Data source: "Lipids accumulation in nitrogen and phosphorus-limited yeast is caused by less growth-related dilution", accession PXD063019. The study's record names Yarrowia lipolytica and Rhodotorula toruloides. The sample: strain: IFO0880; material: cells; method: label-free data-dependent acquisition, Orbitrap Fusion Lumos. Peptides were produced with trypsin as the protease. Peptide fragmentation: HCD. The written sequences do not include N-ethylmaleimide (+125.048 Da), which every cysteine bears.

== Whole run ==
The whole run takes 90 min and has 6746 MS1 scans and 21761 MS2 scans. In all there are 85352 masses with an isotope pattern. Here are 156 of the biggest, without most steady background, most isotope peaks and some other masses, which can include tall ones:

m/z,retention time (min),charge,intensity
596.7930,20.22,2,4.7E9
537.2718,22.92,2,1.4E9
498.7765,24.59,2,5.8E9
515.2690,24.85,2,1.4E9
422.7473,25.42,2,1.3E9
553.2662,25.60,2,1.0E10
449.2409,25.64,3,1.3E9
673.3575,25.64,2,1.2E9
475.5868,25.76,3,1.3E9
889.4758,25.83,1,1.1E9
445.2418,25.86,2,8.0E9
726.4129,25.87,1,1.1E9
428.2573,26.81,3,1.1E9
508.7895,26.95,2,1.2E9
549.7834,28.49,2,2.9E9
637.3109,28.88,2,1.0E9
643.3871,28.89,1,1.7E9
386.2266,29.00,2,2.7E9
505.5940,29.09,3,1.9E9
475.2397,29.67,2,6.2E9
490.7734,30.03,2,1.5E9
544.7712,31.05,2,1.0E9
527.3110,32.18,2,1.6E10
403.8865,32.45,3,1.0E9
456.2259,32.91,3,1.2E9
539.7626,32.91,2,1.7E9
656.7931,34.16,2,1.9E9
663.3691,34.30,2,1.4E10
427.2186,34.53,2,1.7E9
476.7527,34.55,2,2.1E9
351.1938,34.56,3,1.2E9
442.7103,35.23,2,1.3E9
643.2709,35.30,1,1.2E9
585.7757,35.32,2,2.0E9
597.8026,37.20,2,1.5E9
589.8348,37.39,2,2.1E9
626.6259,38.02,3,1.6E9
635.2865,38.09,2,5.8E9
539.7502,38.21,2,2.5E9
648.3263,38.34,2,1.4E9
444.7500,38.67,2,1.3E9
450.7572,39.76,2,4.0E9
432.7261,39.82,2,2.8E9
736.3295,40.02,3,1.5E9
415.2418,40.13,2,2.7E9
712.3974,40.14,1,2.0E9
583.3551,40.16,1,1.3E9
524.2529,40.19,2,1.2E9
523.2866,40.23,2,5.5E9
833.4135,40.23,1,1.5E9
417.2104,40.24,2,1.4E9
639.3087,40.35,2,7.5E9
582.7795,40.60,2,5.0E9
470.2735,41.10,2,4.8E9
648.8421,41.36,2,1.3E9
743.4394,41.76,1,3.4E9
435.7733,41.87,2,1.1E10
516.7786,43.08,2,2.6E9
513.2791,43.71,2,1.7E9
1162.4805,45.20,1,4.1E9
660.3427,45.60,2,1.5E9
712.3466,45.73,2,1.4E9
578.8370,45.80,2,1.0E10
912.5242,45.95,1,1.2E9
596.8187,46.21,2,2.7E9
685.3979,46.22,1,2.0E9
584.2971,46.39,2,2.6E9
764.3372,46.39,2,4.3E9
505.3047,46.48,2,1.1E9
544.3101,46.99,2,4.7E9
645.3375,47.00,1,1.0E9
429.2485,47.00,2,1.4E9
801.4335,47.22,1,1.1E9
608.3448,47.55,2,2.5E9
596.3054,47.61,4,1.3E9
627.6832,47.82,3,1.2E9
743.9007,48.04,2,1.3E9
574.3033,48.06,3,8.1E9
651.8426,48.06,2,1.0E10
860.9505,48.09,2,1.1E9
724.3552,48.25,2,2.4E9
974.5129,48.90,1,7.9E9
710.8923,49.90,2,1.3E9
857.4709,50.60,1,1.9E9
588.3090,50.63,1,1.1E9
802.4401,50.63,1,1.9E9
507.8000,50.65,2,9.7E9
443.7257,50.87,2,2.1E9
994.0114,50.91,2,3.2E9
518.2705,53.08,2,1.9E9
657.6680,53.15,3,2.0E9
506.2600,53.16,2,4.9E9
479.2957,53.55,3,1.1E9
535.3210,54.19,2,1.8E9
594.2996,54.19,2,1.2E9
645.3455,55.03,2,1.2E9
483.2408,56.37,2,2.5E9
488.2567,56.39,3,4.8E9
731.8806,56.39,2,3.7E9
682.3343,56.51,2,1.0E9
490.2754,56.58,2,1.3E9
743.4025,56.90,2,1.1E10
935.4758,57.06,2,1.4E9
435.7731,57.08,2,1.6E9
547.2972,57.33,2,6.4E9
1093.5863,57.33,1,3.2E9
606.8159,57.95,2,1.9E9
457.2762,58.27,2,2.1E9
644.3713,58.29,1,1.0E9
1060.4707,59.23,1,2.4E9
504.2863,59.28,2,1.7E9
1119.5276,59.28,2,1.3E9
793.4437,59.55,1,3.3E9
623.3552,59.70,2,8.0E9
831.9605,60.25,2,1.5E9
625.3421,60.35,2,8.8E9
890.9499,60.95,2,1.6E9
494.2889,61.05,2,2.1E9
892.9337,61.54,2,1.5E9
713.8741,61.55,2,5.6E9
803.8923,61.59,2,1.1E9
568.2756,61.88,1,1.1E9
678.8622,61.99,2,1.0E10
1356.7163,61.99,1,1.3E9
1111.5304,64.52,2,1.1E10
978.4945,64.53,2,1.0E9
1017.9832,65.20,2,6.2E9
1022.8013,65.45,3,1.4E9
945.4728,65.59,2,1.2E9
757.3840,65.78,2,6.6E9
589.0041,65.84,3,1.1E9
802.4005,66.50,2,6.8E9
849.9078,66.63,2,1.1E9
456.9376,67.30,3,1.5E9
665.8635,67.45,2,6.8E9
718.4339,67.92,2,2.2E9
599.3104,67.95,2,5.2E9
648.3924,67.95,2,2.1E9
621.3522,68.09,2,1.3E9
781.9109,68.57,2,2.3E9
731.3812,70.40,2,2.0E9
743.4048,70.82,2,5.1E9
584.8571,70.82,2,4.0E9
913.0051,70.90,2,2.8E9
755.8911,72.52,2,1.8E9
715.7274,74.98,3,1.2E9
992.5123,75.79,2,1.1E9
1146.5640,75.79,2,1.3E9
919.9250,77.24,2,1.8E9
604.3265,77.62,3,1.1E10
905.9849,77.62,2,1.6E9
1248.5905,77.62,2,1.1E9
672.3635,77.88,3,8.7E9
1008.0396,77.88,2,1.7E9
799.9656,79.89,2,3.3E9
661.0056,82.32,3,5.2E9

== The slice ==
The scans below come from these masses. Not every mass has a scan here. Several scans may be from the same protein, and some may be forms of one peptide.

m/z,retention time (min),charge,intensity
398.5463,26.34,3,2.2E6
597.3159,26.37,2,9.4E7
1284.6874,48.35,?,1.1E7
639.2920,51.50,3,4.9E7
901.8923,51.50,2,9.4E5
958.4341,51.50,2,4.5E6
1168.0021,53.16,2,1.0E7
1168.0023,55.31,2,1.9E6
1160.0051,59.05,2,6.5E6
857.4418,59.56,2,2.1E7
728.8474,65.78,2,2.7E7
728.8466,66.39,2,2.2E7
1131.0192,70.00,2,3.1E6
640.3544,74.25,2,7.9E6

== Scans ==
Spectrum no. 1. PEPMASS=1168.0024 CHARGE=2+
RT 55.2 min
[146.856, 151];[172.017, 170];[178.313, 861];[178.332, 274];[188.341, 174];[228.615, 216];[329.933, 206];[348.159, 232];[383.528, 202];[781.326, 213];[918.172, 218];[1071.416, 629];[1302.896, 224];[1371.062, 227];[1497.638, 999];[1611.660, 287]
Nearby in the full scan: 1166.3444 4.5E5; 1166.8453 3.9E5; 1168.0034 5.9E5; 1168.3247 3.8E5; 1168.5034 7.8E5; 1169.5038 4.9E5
Fragment ions:
b3 348.159
y9 1071.416
y13 1497.638
y14 1611.660
Peptide: TVM[Oxidation]VNYNPETVSTDYDEADR
Match probability: 0.60
Alternative assignments: another sequence or form - 0.40

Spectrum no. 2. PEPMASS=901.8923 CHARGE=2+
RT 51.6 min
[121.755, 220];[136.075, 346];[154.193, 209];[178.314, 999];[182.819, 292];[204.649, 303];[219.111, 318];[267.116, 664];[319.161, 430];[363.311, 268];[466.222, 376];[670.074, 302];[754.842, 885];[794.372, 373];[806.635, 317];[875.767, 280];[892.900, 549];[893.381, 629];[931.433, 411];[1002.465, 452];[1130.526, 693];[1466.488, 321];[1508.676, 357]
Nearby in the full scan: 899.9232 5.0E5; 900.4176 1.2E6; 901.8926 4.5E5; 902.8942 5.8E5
Fragment ions:
Y immonium 136.075
a2 267.116
y3 319.161
y14++ 754.842
y7 794.372
prec-H2O++ 892.900
prec-NH3++ 893.381
y8 931.433
y9 1002.465
y11 1130.526
y14 1508.676
Peptide: YMTYNGAAHDVNFGDK
Match probability: 0.90

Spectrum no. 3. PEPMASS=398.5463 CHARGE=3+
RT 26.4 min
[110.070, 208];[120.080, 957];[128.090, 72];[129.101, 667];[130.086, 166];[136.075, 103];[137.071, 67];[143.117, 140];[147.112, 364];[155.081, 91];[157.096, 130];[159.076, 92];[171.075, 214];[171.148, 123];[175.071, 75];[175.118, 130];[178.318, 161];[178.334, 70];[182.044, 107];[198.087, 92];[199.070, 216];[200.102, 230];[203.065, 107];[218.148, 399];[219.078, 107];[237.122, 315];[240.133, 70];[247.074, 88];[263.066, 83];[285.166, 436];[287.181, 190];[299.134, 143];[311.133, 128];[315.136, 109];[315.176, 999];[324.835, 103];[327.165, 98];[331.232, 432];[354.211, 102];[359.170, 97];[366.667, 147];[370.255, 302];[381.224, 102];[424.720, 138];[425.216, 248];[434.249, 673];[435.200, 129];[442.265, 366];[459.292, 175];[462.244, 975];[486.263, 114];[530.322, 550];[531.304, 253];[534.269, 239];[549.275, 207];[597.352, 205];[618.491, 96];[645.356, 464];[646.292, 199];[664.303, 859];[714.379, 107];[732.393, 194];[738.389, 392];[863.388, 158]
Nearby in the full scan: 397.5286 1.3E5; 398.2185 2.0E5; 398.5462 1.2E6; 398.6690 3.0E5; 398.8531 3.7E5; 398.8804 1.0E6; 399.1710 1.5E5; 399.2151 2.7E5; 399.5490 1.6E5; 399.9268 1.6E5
Fragment ions:
F immonium 120.080
y1-H2O 129.101
y1-NH3 130.086
y1 147.112
int TG 159.076
int SD-CO 175.071
int AQ 200.102
int SD 203.065
y2 218.148
a3 287.181
b3 315.176
y3 331.232
b7-H2O++ 359.170
a4 434.249
y4-NH3 442.265
y4 459.292
b4 462.244
y5 530.322
b5 549.275
y6 645.356
b6-H2O 646.292
b6 664.303
y7-H2O 714.379
y7 732.393
b8 863.388
Peptide: RTGFSDAQIAK
Match probability: 0.99

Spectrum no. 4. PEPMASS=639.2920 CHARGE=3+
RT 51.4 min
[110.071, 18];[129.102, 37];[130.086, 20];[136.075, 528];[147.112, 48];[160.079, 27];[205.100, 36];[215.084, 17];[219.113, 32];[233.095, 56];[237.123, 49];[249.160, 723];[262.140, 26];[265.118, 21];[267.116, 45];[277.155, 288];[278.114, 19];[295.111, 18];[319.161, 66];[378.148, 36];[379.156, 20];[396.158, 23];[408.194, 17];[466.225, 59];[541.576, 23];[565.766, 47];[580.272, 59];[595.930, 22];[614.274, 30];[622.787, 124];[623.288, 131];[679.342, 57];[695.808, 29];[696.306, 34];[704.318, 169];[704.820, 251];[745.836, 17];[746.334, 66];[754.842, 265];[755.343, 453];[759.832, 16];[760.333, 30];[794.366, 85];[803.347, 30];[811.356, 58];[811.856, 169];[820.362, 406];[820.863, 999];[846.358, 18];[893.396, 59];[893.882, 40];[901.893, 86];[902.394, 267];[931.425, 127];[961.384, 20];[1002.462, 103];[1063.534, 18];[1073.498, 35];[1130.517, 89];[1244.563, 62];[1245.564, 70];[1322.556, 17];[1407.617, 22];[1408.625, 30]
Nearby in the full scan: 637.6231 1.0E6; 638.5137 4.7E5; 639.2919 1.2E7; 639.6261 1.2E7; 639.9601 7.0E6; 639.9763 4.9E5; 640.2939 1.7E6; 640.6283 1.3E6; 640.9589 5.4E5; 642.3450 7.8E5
Relative to scan 2, this peptide measures about 113.08 Da heavier. The two peak together, so the shorter may have broken off the longer in the ion source. Recurring here: that scan's y3, y7, y8, y9, y11 and y14++.
Fragment ions:
H immonium 110.071
y1-H2O 129.102
y1-NH3 130.086
Y immonium 136.075
y1 147.112
int MT-CO 205.100
int MT-H2O 215.084
int MT 233.095
int TY-CO 237.123
a2 249.160
y2 262.140
int TY 265.118
int YM-CO 267.116
b2 277.155
int YN 278.114
int YM 295.111
y3 319.161
int YMT-H2O 378.148
int YMT 396.158
b3 408.194
y4 466.225
y11++ 565.766
y5 580.272
y12-NH3++ 614.274
y12++ 622.787
y12++ isotope 623.288
y6 679.342
y13-NH3++ 695.808
y13-NH3++ isotope 696.306
y13++ 704.318
y13++ isotope 704.820
y14-H2O++ 745.836
y14-NH3++ 746.334
y14++ 754.842
y14++ isotope 755.343
y7 794.366
y15-H2O++ 811.356
y15-NH3++ 811.856
y15++ 820.362
y16++ 901.893
y8 931.425
y9 1002.462
y10 1073.498
y11 1130.517
y12 1244.563
y12 isotope 1245.564
y13 1407.617
y13 isotope 1408.625
Peptide: LYMTYNGAAHDVNFGDK
Match probability: 0.99

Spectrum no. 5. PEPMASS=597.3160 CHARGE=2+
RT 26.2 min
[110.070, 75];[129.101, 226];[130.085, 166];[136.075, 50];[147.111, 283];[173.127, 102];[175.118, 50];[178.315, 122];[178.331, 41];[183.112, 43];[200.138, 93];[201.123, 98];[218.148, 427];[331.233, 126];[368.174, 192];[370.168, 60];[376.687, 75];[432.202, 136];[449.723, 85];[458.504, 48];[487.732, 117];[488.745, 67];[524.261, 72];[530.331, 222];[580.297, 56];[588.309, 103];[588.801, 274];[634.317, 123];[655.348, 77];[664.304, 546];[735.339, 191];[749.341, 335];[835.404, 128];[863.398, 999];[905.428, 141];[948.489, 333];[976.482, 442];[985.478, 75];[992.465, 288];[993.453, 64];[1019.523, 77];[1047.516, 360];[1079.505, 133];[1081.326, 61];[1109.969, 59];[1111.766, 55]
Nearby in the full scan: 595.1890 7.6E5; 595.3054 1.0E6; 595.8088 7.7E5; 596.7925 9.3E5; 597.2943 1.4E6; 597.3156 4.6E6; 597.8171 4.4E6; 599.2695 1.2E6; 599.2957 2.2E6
Same neutral mass as scan 3, in a different charge state and at about the same time. Recurring here: scan 3's b6, b8, y1, y2, y3 and y5.
Fragment ions:
y1-H2O 129.101
y1-NH3 130.085
y1 147.111
y2-H2O 200.138
y2-NH3 201.123
y2 218.148
y3 331.233
b7++ 368.174
b8++ 432.202
b9++ 488.745
b10++ 524.261
y5 530.331
prec-H2O++ 588.309
prec-NH3++ 588.801
b6 664.304
b7 735.339
a8 835.404
b8 863.398
a9 948.489
b9 976.482
y10-H2O 1019.523
b10 1047.516
Peptide: RTGFSDAQIAK
Match probability: 0.98

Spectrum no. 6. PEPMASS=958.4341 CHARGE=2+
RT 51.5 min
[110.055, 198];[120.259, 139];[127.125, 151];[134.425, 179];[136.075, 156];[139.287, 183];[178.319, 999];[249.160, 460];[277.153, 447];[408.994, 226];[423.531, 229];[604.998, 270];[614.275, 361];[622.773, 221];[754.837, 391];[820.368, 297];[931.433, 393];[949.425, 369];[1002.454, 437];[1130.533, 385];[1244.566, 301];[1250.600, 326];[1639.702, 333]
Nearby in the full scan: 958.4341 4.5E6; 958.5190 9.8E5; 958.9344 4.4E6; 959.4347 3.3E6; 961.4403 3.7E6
The same neutral mass as scan 4, at another charge and at about the same time. Recurring here: scan 4's b2, y8, y9, y11, y12, y14++ and y15++.
Fragment ions:
Y immonium 136.075
a2 249.160
b2 277.153
y12-NH3++ 614.275
y14++ 754.837
y15++ 820.368
y8 931.433
prec-H2O++ 949.425
y9 1002.454
y11 1130.533
y12 1244.566
y15 1639.702
Peptide: LYMTYNGAAHDVNFGDK
Match probability: 0.90

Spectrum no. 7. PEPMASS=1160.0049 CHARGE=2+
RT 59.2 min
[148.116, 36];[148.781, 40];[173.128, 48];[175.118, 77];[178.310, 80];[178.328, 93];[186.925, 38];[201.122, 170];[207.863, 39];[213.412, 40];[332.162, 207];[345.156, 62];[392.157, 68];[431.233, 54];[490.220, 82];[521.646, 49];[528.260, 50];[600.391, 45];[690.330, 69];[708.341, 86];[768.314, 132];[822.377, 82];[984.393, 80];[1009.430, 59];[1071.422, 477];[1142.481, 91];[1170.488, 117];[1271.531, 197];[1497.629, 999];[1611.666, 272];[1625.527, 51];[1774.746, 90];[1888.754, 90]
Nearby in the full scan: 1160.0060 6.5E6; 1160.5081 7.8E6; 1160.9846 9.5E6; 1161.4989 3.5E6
Fragment ions:
a2 173.128
y1 175.118
b2 201.122
b3 332.162
int MVN 345.156
int NYN 392.157
b4 431.233
y4 490.220
b6-H2O 690.330
b6 708.341
y6 768.314
b7 822.377
y8 984.393
y9 1071.422
y10 1170.488
y11 1271.531
y13 1497.629
y14 1611.666
y15 1774.746
y16 1888.754
Peptide: TVMVNYNPETVSTDYDEADR
Match probability: 0.99

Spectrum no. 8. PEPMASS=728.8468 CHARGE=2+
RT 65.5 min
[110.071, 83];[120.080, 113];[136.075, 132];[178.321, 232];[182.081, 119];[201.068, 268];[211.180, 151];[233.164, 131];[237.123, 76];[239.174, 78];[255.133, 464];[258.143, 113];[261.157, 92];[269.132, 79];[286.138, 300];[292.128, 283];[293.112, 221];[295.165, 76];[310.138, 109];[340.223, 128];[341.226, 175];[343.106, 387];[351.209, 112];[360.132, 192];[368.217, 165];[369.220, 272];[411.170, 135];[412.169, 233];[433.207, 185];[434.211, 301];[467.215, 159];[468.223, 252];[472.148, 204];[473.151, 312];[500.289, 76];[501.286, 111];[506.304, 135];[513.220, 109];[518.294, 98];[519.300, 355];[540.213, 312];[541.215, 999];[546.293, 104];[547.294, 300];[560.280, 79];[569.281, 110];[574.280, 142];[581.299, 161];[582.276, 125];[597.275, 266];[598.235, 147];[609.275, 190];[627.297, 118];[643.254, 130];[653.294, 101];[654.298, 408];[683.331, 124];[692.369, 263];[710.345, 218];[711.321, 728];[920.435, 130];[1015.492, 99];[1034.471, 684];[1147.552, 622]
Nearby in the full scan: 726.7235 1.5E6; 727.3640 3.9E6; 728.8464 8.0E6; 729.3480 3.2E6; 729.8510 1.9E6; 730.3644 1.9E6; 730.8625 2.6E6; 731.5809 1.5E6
Fragment ions:
H immonium 110.071
Y immonium 136.075
y1 182.081
y2-H2O 292.128
y2-NH3 293.112
y2 310.138
b5 506.304
b10++ 574.280
b7 692.369
b8 920.435
b9 1034.471
b10 1147.552
Peptide: HLGVVGECNIQY
Match probability: 0.99

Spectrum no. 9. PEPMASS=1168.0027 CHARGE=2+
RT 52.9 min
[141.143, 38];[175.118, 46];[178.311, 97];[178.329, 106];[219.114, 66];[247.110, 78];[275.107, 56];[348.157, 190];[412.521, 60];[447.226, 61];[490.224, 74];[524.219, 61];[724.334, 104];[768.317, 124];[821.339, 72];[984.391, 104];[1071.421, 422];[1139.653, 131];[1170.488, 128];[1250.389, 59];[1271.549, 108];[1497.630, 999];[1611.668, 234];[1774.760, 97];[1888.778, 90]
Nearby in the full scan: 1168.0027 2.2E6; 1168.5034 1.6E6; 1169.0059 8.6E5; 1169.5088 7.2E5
Compared with scan 7, the neutral mass is about 16.00 Da heavier. Shared peaks include that scan's y4, y6, y8, y9, y10, y13, y14 and y16. Shifted by that mass: that scan's b3 to 348.157, b4 to 447.226, b6 to 724.334.
Fragment ions:
y1 175.118
int VM[Oxidation]-CO 219.114
int VM[Oxidation] 247.110
b3 348.157
b4 447.226
y4 490.224
int M[Oxidation]VNY 524.219
b6 724.334
y6 768.317
y8 984.391
y9 1071.421
y10 1170.488
y13 1497.630
y14 1611.668
y16 1888.778
Peptide: TVM[Oxidation]VNYNPETVSTDYDEADR
Match probability: 0.99

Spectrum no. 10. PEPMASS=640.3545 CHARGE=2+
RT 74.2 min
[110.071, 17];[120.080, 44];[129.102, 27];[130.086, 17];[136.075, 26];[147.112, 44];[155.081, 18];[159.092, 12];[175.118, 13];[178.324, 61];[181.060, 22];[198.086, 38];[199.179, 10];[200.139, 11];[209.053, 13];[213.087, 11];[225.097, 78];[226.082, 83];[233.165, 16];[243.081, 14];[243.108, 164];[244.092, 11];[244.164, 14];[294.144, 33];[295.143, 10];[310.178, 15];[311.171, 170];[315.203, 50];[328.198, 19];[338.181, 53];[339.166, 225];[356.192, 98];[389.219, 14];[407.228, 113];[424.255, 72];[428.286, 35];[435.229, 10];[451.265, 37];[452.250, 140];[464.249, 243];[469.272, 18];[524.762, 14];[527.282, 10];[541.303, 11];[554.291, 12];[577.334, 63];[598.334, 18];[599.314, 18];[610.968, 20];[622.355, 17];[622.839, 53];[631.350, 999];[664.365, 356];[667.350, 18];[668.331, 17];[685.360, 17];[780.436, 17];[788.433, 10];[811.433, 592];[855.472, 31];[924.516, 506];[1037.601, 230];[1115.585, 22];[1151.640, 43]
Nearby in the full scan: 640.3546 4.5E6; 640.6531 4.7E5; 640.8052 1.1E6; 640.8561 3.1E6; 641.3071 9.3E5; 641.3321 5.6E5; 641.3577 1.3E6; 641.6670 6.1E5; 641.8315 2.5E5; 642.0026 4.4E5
Fragment ions:
F immonium 120.080
y1-H2O 129.102
y1-NH3 130.086
Y immonium 136.075
y1 147.112
int GP 155.081
b2-H2O 225.097
b2-NH3 226.082
b2 243.108
y2 310.178
a3 328.198
b3-H2O 338.181
b3-NH3 339.166
b3 356.192
y3-H2O 389.219
y3 407.228
b4-H2O 451.265
b4-NH3 452.250
y4 464.249
b4 469.272
y5 577.334
b5-H2O 598.334
b5-NH3 599.314
prec-H2O++ 631.350
y6 664.365
b6-H2O 685.360
y7 811.433
b8-H2O 855.472
y8 924.516
y9 1037.601
b10-H2O 1115.585
y10 1151.640
Peptide: QNILFSIGPYK
Match probability: 0.99

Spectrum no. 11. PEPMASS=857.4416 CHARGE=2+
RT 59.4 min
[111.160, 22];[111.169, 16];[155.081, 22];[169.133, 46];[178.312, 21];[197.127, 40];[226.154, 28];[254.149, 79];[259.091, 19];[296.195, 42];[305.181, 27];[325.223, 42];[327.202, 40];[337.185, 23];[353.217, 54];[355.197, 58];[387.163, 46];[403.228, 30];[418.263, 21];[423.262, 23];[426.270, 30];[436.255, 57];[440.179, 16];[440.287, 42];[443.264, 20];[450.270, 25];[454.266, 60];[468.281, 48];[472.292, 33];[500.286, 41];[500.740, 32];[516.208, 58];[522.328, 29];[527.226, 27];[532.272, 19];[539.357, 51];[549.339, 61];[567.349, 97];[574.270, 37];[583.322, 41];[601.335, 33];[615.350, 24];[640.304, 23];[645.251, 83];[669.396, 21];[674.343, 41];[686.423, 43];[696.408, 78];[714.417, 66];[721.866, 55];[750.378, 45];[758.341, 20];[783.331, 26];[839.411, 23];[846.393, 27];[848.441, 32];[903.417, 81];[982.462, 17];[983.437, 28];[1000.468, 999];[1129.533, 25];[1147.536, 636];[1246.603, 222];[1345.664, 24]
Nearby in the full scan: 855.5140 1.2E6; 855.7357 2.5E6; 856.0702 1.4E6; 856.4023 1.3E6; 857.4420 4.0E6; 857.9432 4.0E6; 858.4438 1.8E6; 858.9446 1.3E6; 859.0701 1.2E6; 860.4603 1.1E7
Fragment ions:
int GP 155.081
b2-H2O 197.127
b3-H2O 254.149
int PVV 296.195
int GPVV 353.217
int TGPV 355.197
y4 403.228
a5 440.287
int PVVF 443.264
b5-H2O 450.270
b5 468.281
y11++ 500.740
y5 532.272
a6 539.357
b6-H2O 549.339
b6 567.349
y12++ 574.270
y7 674.343
a7 686.423
b7-H2O 696.408
b7 714.417
y15++ 721.866
y16++ 750.378
y9 846.393
prec-H2O++ 848.441
y10 903.417
y11-H2O 982.462
y11-NH3 983.437
y11 1000.468
y12-H2O 1129.533
y12 1147.536
y13 1246.603
y14 1345.664
Peptide: LTGPVVFPGGDAAENAAK
Match probability: 0.99

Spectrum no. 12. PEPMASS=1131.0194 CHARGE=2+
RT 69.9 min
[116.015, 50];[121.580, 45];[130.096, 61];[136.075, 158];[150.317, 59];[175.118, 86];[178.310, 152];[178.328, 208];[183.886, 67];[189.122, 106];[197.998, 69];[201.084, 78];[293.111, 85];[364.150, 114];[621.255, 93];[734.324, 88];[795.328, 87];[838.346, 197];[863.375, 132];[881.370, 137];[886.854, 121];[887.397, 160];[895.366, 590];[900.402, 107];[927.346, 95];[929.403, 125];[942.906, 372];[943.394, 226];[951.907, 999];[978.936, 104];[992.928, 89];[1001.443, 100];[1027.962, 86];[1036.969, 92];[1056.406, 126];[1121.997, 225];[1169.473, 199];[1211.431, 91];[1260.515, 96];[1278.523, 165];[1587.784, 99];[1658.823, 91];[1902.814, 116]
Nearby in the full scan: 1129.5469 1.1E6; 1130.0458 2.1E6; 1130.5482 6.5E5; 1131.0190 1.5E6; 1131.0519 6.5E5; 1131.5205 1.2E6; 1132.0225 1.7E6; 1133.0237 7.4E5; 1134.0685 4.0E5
Fragment ions:
Y immonium 136.075
y2 189.122
b2 201.084
int YE 293.111
b3 364.150
b5 621.255
b14++ 838.346
b7 863.375
b15-NH3++ 886.854
b15++ 895.366
b16-H2O++ 942.906
b16-NH3++ 943.394
b16++ 951.907
b17-NH3++ 992.928
b17++ 1001.443
b18-H2O++ 1027.962
b18++ 1036.969
b10-H2O 1260.515
b10 1278.523
b16 1902.814
Peptide: EAYEQLEYHDPNADNLVAAV
Match probability: 0.99

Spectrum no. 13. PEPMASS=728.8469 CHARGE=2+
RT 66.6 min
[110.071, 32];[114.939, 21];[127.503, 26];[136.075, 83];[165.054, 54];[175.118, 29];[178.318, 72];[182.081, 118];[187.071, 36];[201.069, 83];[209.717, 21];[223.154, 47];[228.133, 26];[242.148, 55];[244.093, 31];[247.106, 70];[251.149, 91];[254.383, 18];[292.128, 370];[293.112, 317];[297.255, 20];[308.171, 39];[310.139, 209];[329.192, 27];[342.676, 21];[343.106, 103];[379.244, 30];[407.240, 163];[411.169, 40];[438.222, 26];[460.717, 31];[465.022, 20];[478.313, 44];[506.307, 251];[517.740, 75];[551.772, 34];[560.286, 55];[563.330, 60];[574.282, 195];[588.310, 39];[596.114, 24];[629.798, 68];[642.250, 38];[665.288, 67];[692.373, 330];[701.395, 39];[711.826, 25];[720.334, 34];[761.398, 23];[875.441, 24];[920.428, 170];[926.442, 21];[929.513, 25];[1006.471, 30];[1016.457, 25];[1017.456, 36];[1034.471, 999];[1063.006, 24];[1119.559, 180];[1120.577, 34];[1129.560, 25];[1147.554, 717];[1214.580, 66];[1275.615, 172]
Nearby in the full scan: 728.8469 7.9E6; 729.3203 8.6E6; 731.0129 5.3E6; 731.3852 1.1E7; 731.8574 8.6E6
The same precursor as scan 8. Recurring here: scan 8's b5, b7, b8, b9, b10, b10++, y1 and y2.
Fragment ions:
H immonium 110.071
Y immonium 136.075
y1 182.081
int GE 187.071
a2 223.154
int NI 228.133
int IQ 242.148
b2 251.149
y2-H2O 292.128
y2-NH3 293.112
b3 308.171
y2 310.139
int CN 343.106
a4 379.244
b4 407.240
b8++ 460.717
a5 478.313
b5 506.307
b9++ 517.740
b6 563.330
b10++ 574.282
b11-NH3++ 629.798
b7 692.373
prec-NH3++ 720.334
b8 920.428
a9 1006.471
b9-H2O 1016.457
b9 1034.471
a10 1119.559
b10 1147.554
b11 1275.615
Peptide: HLGVVGECNIQY
Match probability: 0.99

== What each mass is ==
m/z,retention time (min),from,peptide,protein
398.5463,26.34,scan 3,RTGFSDAQIAK,Ammonium-dependent carbamoyl phosphate synthetase (A0A2T0A411)
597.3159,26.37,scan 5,RTGFSDAQIAK,Ammonium-dependent carbamoyl phosphate synthetase (A0A2T0A411)
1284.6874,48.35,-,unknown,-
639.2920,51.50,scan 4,LYMTYNGAAHDVNFGDK,Ammonium-dependent carbamoyl phosphate synthetase (A0A2T0A411)
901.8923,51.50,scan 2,YMTYNGAAHDVNFGDK,Ammonium-dependent carbamoyl phosphate synthetase (A0A2T0A411)
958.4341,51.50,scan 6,LYMTYNGAAHDVNFGDK,Ammonium-dependent carbamoyl phosphate synthetase (A0A2T0A411)
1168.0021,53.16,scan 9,TVM[Oxidation]VNYNPETVSTDYDEADR,Ammonium-dependent carbamoyl phosphate synthetase (A0A2T0A411)
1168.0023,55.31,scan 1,TVM[Oxidation]VNYNPETVSTDYDEADR (uncertain),"Ammonium-dependent carbamoyl phosphate synthetase (A0A2T0A411), if the peptide is right"
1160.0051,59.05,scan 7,TVMVNYNPETVSTDYDEADR,Ammonium-dependent carbamoyl phosphate synthetase (A0A2T0A411)
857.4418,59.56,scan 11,LTGPVVFPGGDAAENAAK,Ammonium-dependent carbamoyl phosphate synthetase (A0A2T0A411)
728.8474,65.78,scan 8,HLGVVGECNIQY,Ammonium-dependent carbamoyl phosphate synthetase (A0A2T0A411)
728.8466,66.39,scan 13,HLGVVGECNIQY,Ammonium-dependent carbamoyl phosphate synthetase (A0A2T0A411)
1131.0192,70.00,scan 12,EAYEQLEYHDPNADNLVAAV,Ammonium-dependent carbamoyl phosphate synthetase (A0A2T0A411)
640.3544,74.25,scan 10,QNILFSIGPYK,Ammonium-dependent carbamoyl phosphate synthetase (A0A2T0A411)

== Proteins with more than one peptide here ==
- Scans 2, 3, 4, 5, 6, 7, 8, 9, 10, 11, 12 and 13: 8 peptides of Ammonium-dependent carbamoyl phosphate synthetase (AAT19DRAFT_16681, A0A2T0A411). These scans cover residues 162-181, 402-419, 701-712, 914-924, 963-979, 1015-1034 and 1360-1370 of its 2253 residues. Scan 1 may belong here too.